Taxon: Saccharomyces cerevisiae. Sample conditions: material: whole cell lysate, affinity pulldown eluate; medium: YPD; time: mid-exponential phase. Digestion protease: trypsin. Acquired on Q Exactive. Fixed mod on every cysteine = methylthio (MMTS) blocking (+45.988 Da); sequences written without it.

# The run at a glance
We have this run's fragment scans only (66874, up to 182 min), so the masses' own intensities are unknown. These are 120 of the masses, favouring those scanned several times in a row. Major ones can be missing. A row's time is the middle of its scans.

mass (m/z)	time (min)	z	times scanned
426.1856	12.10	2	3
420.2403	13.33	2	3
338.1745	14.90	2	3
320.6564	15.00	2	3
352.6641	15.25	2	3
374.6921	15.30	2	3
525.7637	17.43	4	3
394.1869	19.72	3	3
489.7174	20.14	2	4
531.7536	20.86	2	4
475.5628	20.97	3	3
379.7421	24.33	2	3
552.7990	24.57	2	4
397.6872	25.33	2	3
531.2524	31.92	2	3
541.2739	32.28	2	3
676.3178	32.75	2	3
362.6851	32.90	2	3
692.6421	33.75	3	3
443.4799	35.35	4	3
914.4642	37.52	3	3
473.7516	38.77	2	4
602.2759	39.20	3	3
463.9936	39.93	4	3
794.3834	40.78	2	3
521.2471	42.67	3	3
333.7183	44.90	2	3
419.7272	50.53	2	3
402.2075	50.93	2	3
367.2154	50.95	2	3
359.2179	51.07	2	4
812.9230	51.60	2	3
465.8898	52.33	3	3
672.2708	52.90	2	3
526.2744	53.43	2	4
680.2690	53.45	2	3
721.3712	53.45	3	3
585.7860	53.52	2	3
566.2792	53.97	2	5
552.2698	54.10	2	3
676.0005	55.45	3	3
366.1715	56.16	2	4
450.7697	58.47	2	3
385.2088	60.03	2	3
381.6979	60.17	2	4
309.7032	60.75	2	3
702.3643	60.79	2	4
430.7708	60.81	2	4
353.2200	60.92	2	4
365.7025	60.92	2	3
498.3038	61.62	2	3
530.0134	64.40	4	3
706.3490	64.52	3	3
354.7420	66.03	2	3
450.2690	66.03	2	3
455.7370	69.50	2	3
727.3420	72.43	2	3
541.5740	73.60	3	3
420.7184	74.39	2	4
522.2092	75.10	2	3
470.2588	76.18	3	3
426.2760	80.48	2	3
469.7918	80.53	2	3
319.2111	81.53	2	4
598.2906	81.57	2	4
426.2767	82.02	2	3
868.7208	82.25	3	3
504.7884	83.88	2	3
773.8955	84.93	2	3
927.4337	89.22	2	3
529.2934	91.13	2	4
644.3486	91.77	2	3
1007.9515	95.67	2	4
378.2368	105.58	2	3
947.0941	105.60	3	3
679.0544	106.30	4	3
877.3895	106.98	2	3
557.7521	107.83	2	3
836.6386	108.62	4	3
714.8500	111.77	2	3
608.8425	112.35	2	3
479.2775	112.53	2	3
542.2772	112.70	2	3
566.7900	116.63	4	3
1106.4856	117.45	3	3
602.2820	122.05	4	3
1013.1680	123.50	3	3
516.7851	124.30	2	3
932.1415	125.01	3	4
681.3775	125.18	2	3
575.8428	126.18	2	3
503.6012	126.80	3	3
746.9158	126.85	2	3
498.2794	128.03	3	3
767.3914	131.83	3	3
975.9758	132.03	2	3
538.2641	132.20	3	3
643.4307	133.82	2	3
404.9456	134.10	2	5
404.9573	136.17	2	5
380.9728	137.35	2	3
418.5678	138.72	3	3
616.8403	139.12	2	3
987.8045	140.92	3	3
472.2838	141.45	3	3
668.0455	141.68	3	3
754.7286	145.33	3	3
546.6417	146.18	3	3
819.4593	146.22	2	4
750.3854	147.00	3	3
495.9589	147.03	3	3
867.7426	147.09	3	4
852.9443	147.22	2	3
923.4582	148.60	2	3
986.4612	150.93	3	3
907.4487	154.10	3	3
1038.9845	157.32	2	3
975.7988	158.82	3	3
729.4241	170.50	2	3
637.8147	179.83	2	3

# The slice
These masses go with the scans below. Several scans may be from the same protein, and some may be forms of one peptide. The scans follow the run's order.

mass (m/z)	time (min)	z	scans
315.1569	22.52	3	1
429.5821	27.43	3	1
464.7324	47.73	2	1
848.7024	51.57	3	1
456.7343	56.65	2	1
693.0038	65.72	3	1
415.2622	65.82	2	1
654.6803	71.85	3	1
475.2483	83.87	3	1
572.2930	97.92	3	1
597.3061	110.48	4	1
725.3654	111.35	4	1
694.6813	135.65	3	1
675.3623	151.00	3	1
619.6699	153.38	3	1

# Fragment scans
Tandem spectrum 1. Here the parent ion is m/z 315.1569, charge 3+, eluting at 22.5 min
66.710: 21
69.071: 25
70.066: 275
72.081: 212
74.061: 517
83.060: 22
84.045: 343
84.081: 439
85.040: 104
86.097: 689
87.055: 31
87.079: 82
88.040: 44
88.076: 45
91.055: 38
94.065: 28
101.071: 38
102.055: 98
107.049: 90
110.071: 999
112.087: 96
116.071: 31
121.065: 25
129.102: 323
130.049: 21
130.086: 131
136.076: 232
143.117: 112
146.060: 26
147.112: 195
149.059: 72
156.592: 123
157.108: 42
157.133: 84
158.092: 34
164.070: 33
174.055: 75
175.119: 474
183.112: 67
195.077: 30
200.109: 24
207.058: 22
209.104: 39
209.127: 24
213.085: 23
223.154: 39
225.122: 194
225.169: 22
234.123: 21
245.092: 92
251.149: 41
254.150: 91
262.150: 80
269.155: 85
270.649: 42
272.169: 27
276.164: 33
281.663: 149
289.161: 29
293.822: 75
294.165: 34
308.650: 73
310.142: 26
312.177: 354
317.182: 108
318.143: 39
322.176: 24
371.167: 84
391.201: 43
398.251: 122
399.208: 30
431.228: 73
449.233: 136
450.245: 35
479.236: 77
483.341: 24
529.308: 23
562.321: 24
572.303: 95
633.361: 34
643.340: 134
Peaks accounted for:
imm(H)	110.071
imm(L/I)	86.097
y1	175.119
y2	312.177
imm(Y)	136.076
y3(2+)	225.122
y4(2+)	281.663
y3	449.233
y2(2+)	156.592
y5(2+)	317.182
imm(R-NH3)	112.087
p-CH4SO(3+)	293.822
y3-H2O	431.228
y1-H2O	157.108
b3-CH4SO	318.143
y1-NH3	158.092
y5	633.361
y2-H2O	294.165
y4	562.321
What it could be:
  M(ox)YALHHR 99%

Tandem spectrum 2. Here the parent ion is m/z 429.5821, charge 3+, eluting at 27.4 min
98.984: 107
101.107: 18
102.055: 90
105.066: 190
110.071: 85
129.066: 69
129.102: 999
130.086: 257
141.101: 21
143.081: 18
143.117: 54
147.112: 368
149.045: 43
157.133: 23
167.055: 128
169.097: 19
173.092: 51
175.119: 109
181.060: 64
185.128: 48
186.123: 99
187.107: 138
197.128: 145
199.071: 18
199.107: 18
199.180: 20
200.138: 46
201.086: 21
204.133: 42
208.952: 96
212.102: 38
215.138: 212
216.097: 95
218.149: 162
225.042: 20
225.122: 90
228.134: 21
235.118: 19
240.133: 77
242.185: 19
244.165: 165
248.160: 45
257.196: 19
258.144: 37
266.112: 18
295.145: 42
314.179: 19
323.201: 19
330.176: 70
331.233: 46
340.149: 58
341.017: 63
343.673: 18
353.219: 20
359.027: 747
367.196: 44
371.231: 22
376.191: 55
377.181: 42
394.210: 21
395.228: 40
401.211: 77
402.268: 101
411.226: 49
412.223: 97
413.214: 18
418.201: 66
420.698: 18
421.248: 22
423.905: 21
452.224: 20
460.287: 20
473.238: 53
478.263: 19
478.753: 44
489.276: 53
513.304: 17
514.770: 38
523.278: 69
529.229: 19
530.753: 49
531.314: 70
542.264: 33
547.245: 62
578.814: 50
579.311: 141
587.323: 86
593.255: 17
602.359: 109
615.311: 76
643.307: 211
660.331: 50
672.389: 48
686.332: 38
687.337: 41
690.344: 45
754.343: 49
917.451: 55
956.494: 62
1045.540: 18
Peaks accounted for:
y1-H2O	129.102
y1	147.112
y1-NH3	130.086
y2	218.149
y4	402.268
imm(E)	102.055
y10(2+)	587.323
y5	531.314
y9(2+)	523.278
b8	956.494
y8	917.451
y10-NH3(2+)	578.814
y3	331.233
y2-H2O	200.138
b8(2+)	478.753
y9-NH3(2+)	514.770
p-NH3(3+)	423.905
b2	242.185
imm(K)	101.107
y9	1045.540
y5-H2O	513.304
What it could be:
  LKKEEQEALAK 99%

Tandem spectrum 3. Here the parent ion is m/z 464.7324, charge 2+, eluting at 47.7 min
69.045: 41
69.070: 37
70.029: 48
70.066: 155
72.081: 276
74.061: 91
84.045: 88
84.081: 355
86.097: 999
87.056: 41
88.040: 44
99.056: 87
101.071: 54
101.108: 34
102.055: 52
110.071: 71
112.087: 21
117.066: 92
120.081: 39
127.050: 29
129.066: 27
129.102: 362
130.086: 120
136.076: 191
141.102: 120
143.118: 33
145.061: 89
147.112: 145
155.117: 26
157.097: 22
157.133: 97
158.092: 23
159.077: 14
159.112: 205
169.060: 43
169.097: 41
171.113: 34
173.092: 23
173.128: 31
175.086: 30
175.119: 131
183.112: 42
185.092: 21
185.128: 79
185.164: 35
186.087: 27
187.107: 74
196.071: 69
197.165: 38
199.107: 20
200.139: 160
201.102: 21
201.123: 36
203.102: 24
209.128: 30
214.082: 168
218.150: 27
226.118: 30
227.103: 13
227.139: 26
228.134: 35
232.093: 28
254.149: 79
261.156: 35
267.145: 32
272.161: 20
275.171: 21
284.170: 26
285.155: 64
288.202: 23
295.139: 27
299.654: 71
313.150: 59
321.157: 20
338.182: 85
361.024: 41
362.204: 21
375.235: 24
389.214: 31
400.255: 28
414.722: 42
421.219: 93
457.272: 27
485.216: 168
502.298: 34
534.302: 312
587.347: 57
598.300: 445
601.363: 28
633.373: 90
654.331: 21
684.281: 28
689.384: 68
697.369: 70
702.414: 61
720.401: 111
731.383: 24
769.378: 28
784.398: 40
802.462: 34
Peaks accounted for:
imm(L/I)	86.097
y4	598.300
y4-CH4SO	534.302
imm(V)	72.081
imm(Y)	136.076
b3-H2O	214.082
y3	485.216
y1	175.119
y6-CH4SO	720.401
y3-CH4SO	421.219
a2	117.066
y5-CH4SO	633.373
b2	145.061
y2	338.182
y4(2+)	299.654
y5	697.369
b4-H2O	313.150
y6	784.398
b2-H2O	127.050
b3	232.093
y1-NH3	158.092
imm(R-NH3)	112.087
y2-NH3	321.157
What it could be:
  GSSVIM(ox)YR 99%

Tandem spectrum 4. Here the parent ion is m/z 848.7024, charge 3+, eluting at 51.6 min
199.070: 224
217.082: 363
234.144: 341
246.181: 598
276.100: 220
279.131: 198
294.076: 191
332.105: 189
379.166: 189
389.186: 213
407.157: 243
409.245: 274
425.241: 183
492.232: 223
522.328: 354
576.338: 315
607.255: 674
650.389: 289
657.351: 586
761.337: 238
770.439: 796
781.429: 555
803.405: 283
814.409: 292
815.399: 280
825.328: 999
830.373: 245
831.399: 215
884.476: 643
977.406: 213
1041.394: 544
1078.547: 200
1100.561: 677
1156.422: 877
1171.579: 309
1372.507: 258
Peaks accounted for: none made
What it could be: unidentified

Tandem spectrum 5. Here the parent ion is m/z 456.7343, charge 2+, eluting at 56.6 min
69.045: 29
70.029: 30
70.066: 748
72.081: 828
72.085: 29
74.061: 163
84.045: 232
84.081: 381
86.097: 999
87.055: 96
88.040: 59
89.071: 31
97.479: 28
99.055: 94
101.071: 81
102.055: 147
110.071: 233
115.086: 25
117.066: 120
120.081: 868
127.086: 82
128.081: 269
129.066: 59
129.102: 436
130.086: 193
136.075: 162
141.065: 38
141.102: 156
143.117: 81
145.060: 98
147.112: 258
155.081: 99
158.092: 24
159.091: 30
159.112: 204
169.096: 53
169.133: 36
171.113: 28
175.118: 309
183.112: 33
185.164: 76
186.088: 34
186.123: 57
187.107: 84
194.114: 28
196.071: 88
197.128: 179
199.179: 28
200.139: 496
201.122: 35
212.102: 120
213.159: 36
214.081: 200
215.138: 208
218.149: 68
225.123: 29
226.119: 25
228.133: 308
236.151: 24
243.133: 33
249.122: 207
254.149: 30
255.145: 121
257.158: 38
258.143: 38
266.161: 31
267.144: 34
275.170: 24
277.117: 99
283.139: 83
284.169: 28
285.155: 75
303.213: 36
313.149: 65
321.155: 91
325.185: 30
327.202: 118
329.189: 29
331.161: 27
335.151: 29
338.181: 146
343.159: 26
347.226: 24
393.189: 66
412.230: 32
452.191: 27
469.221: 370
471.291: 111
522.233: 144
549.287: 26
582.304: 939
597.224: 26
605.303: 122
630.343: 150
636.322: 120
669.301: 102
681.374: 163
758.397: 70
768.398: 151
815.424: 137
Against scan 3, this peptide measures about 16.00 Da lighter. The peaks in common include scan 3's b2, y1 and y2. Shifted by that mass: that scan's y3 to 469.221, y4 to 582.304, y5 to 681.374, y6 to 768.398.
Peaks accounted for:
imm(L/I)	86.097
y4	582.304
imm(V)	72.081
y3	469.221
y1	175.118
b3-H2O	214.081
y5	681.374
imm(Y)	136.075
y6	768.398
y2	338.181
a2	117.066
b2	145.060
y2-NH3	321.155
b4-H2O	313.149
y3-NH3	452.191
b4	331.161
y1-NH3	158.092
What it could be:
  GSSVIMYR 99%

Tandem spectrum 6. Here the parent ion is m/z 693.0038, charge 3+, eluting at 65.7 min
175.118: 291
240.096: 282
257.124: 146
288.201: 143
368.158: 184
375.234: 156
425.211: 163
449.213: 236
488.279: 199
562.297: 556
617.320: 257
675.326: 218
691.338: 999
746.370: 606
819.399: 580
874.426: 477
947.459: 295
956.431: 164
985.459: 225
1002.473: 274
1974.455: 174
Peaks accounted for:
b5	691.338
y6	746.370
b6	819.399
b4	562.297
y7	874.426
b7	947.459
y1	175.118
y8	1002.473
y5	617.320
b3	449.213
y8-NH3	985.459
y4	488.279
QQ internal	257.124
y2	288.201
What it could be:
  RYELEQQQQQEEAELR 99%

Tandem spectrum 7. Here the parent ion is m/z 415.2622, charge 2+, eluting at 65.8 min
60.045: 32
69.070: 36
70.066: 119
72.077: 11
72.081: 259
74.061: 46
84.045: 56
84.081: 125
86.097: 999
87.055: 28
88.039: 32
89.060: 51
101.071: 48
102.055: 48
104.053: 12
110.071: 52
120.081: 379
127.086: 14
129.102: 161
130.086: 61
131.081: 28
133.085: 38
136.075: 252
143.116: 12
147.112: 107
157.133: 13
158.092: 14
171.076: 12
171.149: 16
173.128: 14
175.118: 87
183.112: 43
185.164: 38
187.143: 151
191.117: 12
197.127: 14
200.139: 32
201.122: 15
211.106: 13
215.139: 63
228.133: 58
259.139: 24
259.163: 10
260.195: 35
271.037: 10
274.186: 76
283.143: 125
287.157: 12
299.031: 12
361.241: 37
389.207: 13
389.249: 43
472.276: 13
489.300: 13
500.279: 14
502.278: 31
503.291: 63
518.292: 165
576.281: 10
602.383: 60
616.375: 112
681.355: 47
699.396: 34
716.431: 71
Peaks accounted for:
imm(L/I)	86.097
y1-H2O	129.102
imm(K-NH3)	84.081
y1	147.112
y6	716.431
y1-NH3	130.086
y5	602.383
b2	228.133
imm(Q-NH3)	84.045
imm(Q)	101.071
imm(T)	74.061
y3	361.241
y2	260.195
y6-NH3	699.396
a2	200.139
imm(N)	87.055
y4	489.300
y4-NH3	472.276
b2-NH3	211.106
What it could be:
  INLQTIK 99%

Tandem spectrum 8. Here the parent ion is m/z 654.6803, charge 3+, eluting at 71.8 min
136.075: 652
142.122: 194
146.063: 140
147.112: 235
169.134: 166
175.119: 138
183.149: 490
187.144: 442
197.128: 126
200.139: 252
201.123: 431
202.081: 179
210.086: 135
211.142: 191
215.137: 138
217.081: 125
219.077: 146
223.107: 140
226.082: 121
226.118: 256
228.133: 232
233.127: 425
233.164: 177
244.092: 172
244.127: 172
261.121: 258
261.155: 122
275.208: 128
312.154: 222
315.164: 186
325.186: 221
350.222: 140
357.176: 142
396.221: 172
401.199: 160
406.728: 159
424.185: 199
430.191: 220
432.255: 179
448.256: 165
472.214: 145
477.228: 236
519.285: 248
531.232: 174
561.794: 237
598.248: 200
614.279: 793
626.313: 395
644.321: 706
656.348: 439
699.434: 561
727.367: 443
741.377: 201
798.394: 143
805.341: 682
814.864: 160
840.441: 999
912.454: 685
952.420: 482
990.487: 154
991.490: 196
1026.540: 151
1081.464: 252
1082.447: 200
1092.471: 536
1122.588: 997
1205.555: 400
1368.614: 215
Peaks accounted for:
b8	840.441
y10	1122.588
y5	614.279
b6	644.321
y8	912.454
y6	727.367
a2	187.144
b6-H2O	626.313
y10(2+)	561.794
y4	477.228
y1	147.112
b3-H2O	312.154
PLN internal	325.186
DAKD internal	430.191
b7	741.377
DAK internal	315.164
y2-NH3	244.127
PLNA internal	396.221
b4	401.199
y7	798.394
b2	215.137
b2-H2O	197.128
y2	261.155
What it could be:
  LTDAKDPVPLNAIHDTNK 99%

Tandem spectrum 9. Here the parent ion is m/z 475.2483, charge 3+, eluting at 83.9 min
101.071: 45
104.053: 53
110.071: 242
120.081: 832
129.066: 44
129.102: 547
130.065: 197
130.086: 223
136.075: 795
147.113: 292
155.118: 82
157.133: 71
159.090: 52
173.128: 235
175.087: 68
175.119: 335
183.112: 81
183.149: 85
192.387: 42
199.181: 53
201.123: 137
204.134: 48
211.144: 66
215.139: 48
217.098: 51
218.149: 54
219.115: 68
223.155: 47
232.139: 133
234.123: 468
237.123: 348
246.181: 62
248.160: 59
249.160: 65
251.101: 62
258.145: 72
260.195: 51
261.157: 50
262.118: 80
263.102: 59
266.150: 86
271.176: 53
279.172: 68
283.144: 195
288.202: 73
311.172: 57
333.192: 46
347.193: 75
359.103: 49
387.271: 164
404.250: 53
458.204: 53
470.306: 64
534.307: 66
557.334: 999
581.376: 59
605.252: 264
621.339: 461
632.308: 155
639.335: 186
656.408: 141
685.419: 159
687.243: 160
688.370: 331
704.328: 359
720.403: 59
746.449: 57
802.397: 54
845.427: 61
Peaks accounted for:
y5	621.339
b6	704.328
y1	175.119
y3	387.271
y6-CH4SO	656.408
y2	288.202
y5-CH4SO(2+)	279.172
y4	534.307
y4-CH4SO	470.306
y6	720.403
y5(2+)	311.172
y2-NH3	271.176
b4-H2O	458.204
imm(M)	104.053
What it could be:
  KMESEVVSM(ox)VLR 99%

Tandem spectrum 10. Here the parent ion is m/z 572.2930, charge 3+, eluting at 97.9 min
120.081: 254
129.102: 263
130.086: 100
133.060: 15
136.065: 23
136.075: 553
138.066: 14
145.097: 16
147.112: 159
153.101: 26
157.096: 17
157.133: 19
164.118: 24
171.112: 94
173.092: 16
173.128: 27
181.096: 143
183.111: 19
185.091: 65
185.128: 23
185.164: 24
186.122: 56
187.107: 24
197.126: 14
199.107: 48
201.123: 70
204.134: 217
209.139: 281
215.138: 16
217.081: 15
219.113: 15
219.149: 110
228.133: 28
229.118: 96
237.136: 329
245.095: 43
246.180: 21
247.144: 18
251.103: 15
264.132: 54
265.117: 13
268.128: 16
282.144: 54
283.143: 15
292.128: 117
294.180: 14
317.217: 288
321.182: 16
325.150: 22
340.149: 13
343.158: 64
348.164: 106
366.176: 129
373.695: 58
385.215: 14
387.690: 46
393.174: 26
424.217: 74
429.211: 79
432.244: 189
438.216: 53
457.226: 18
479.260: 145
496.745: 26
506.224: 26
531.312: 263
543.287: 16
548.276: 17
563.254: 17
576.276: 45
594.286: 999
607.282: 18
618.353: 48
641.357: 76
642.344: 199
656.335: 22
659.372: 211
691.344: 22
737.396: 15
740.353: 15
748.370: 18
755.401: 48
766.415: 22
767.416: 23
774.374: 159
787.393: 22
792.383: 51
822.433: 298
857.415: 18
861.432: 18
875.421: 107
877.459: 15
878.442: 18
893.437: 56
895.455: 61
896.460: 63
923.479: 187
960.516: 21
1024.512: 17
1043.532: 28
Peaks accounted for:
b5	594.286
imm(Y)	136.075
b2	237.136
y7	822.433
y3	317.217
a2	209.139
y1-H2O	129.102
y5	531.312
y2	204.134
y6	659.372
y6-NH3	642.344
y4	432.244
y8	923.479
b7-H2O	774.374
y1	147.112
b4	479.260
PT-H2O internal	181.096
b3	366.176
YQ internal	292.128
b8-H2O	875.421
b3-H2O	348.164
y1-NH3	130.086
VE internal	229.118
LG internal	171.112
y6-H2O	641.357
VE-CO internal	201.123
QVD internal	343.158
y2-H2O	186.122
b8	893.437
YQ-CO internal	264.132
b8-H2O(2+)	438.216
b7	792.383
PT internal	199.107
b7-H2O(2+)	387.690
b5-H2O	576.276
QV internal	228.133
YQVD internal	506.224
TYQ internal	393.174
y2-NH3	187.107
b6	691.344
VELD internal	457.226
y6-H2O(2+)	321.182
TY internal	265.117
What it could be:
  HVELDPTTYQVDLGK 99%

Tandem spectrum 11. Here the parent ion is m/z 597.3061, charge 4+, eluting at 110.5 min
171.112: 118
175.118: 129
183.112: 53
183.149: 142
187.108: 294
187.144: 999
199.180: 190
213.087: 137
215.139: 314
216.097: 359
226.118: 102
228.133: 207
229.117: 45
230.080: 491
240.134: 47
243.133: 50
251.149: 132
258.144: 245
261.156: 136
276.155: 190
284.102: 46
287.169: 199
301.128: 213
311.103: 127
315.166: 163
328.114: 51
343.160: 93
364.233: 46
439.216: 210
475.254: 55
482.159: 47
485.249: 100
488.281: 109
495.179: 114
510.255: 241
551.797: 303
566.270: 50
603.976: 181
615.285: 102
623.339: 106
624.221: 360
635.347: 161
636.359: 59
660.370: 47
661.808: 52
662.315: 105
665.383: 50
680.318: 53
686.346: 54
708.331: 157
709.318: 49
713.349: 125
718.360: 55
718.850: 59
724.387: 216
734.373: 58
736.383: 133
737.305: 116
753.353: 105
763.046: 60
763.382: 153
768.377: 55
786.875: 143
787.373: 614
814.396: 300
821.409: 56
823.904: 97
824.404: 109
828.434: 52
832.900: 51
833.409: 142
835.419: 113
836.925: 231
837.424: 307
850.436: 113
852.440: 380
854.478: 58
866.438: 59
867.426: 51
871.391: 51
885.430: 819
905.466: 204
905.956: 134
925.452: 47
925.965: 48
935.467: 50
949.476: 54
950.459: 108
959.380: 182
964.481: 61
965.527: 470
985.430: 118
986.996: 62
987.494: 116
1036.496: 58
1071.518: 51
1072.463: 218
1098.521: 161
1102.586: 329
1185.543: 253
Peaks accounted for:
y8	965.527
y7	852.440
SGA internal	216.097
y9	1102.586
y15(2+) 13C	837.424
y9(2+)	551.797
b2	187.108
y2-H2O	258.144
y4	510.255
y15(2+)	836.925
y6	724.387
y3	439.216
GAV internal	228.133
y16(2+)	905.466
a4	287.169
y2	276.155
y16(3+)	603.976
b4	315.166
y21(3+) 13C	763.382
y17(2+) 13C	987.494
y7-NH3	835.419
y5	623.339
b3-H2O	226.118
y17(2+)	986.996
y21(3+)	763.046
LIH internal	364.233
What it could be:
  VSGAVYHGGDDLIHLQTIAYEK 99%

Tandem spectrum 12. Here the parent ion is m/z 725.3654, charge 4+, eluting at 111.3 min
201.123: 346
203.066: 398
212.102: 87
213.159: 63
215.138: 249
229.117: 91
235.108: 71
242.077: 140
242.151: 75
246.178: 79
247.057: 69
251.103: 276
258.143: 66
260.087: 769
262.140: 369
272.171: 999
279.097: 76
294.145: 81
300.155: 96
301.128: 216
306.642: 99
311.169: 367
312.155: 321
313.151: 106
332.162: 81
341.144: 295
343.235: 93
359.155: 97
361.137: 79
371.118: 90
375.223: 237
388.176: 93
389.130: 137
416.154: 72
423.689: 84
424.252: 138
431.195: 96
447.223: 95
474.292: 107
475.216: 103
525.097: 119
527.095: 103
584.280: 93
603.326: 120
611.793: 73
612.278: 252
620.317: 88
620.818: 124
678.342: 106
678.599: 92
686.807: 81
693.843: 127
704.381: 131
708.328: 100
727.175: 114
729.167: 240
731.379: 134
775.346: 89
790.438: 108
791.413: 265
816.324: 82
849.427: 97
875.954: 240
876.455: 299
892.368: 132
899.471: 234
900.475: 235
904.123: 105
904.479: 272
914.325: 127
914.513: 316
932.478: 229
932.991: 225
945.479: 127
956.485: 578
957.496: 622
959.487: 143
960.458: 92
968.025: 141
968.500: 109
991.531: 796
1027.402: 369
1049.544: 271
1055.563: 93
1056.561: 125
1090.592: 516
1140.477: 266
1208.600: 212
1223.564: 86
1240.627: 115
Peaks accounted for:
y2	262.140
y8	914.513
y16(2+) 13C	876.455
y19(2+)	1049.544
y16(2+)	875.954
y3	375.223
y17(2+)	932.478
y18-NH3(2+)	959.487
y18(2+)	968.025
y6	704.381
y5	603.326
y4	474.292
a3	258.143
What it could be:
  TSPVDYHYAIGDLNHGDKPITEVIDK isolated at M+1 90%

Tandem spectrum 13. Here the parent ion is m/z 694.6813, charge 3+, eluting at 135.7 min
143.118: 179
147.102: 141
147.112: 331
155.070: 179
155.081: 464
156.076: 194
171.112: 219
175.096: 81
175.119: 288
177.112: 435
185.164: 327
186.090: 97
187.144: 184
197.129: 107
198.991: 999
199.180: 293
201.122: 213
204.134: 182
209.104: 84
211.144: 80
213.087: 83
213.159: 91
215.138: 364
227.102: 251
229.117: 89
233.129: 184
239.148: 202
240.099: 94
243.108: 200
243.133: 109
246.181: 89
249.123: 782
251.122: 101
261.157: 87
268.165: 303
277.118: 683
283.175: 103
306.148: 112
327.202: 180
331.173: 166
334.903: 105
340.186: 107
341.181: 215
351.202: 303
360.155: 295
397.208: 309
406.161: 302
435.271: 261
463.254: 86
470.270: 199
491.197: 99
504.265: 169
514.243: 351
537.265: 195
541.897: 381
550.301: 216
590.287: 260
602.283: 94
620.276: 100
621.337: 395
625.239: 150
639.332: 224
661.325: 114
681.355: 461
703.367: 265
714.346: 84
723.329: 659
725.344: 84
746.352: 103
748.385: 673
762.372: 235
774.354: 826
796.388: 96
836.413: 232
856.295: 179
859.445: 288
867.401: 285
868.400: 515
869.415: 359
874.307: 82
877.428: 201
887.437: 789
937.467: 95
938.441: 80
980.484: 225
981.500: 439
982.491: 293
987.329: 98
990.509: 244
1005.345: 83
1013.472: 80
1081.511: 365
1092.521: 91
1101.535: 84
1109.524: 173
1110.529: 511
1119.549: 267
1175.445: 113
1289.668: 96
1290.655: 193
Peaks accounted for:
b7	774.354
b8	887.437
y7	723.329
y11	1081.511
b8-H2O	869.415
b5	514.243
y1	147.112
y3	351.202
a8	859.445
y8	836.413
y5	537.265
y13-NH3	1290.655
y2	204.134
b6(2+)	306.148
y13-H2O	1289.668
y9	937.467
b4(2+)	229.117
b2	209.104
What it could be:
  HATFGPYIIGSTLGEGEFGK isolated at M+1 99%

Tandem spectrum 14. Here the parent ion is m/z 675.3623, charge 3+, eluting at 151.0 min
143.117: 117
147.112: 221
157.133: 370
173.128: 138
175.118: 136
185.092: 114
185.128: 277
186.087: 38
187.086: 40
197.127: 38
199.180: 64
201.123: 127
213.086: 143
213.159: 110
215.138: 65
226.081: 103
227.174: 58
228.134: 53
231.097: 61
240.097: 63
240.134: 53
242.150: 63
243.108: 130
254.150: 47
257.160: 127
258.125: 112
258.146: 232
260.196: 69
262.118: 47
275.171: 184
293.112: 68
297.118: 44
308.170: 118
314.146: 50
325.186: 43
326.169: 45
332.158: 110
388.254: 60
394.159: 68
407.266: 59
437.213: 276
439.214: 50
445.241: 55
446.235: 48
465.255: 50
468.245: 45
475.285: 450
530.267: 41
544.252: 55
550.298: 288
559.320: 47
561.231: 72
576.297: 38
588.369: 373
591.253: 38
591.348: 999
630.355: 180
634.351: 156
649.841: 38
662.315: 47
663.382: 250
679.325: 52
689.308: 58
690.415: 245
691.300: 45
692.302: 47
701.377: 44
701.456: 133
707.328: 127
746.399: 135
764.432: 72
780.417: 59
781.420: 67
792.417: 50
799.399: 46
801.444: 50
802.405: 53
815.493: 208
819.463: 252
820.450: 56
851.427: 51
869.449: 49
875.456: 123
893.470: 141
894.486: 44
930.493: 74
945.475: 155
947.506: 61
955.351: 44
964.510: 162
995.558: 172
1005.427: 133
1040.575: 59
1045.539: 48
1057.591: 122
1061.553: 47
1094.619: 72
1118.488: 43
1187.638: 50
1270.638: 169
Peaks accounted for:
y4	475.285
y5	588.369
a2	157.133
b2	185.128
y2-NH3	258.146
y1	147.112
y7	815.493
y2	275.171
y6	701.456
b6	707.328
y2-H2O	257.160
y9	1057.591
TEY internal	394.159
y3	388.254
y9-NH3	1040.575
b6-H2O	689.308
b5	544.252
a6	679.325
y10-NH3	1187.638
What it could be:
  LAETEYLFNQNLLSLQK 99%

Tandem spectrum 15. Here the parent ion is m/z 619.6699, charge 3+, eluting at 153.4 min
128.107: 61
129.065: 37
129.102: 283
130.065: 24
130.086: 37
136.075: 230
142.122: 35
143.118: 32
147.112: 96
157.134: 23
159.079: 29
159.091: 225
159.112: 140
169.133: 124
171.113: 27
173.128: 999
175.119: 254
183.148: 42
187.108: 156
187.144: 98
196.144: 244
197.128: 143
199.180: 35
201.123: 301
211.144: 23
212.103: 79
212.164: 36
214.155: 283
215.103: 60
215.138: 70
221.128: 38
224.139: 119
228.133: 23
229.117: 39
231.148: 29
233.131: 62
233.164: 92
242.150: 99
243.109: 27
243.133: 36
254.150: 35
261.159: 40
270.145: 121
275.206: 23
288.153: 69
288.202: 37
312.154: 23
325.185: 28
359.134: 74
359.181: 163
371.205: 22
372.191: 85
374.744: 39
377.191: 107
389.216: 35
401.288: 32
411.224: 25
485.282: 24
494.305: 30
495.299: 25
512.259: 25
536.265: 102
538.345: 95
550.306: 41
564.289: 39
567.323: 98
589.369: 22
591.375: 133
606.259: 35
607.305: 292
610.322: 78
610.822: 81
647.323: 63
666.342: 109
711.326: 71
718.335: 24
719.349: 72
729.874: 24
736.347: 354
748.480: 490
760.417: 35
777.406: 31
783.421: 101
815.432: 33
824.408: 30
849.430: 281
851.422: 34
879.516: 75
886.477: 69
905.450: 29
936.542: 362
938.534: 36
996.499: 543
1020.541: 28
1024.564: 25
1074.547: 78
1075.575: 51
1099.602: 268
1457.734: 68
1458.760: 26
Peaks accounted for:
a2	173.128
y6	748.480
y8	936.542
b2	201.123
y9	1099.602
y1	175.119
imm(Y)	136.075
imm(W)	159.091
b3-H2O	270.145
y4	538.345
y7	879.516
b3	288.153
y9(2+)	550.306
y4-NH3(2+)	261.159
y6(2+)	374.744
y2	288.202
y3	401.288
What it could be:
  TVSINGWYGMPIHLLR 90%

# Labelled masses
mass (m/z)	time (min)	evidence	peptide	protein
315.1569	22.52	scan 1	M(ox)YALHHR	DPL1
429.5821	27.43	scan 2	LKKEEQEALAK	SEC3
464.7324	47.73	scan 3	GSSVIM(ox)YR	DPL1
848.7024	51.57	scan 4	no label	-
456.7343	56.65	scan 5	GSSVIMYR	DPL1
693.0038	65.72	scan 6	RYELEQQQQQEEAELR	SEC3
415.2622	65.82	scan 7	INLQTIK	KIN4
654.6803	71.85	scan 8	LTDAKDPVPLNAIHDTNK	KIN4
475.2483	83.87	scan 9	KMESEVVSM(ox)VLR	DPL1
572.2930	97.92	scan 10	HVELDPTTYQVDLGK	DPL1
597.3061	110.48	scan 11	VSGAVYHGGDDLIHLQTIAYEK	DPL1
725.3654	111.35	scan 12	TSPVDYHYAIGDLNHGDKPITEVIDK isolated at M+1	KIN4
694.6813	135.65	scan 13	HATFGPYIIGSTLGEGEFGK isolated at M+1	KIN4
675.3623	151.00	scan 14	LAETEYLFNQNLLSLQK	SEC3
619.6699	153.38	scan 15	TVSINGWYGMPIHLLR	DPL1

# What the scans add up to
- Scans 1, 3, 5, 9, 10, 11 and 15: 6 peptides of Sphingosine-1-phosphate lyase (DPL1, Q05567). These scans cover residues 8-23, 169-190, 207-218, 248-254, 284-298 and 387-394 of its 589 residues.
- Scans 2, 6 and 14: 3 peptides of Exocyst complex component SEC3 (SEC3, P33332). These scans cover residues 328-343, 438-448 and 653-669 of its 1336 residues.
- Scans 7, 8, 12 and 13: 4 peptides of Serine/threonine-protein kinase KIN4 (KIN4, Q01919). These scans cover residues 40-59, 302-308, 536-553 and 572-597 of its 800 residues.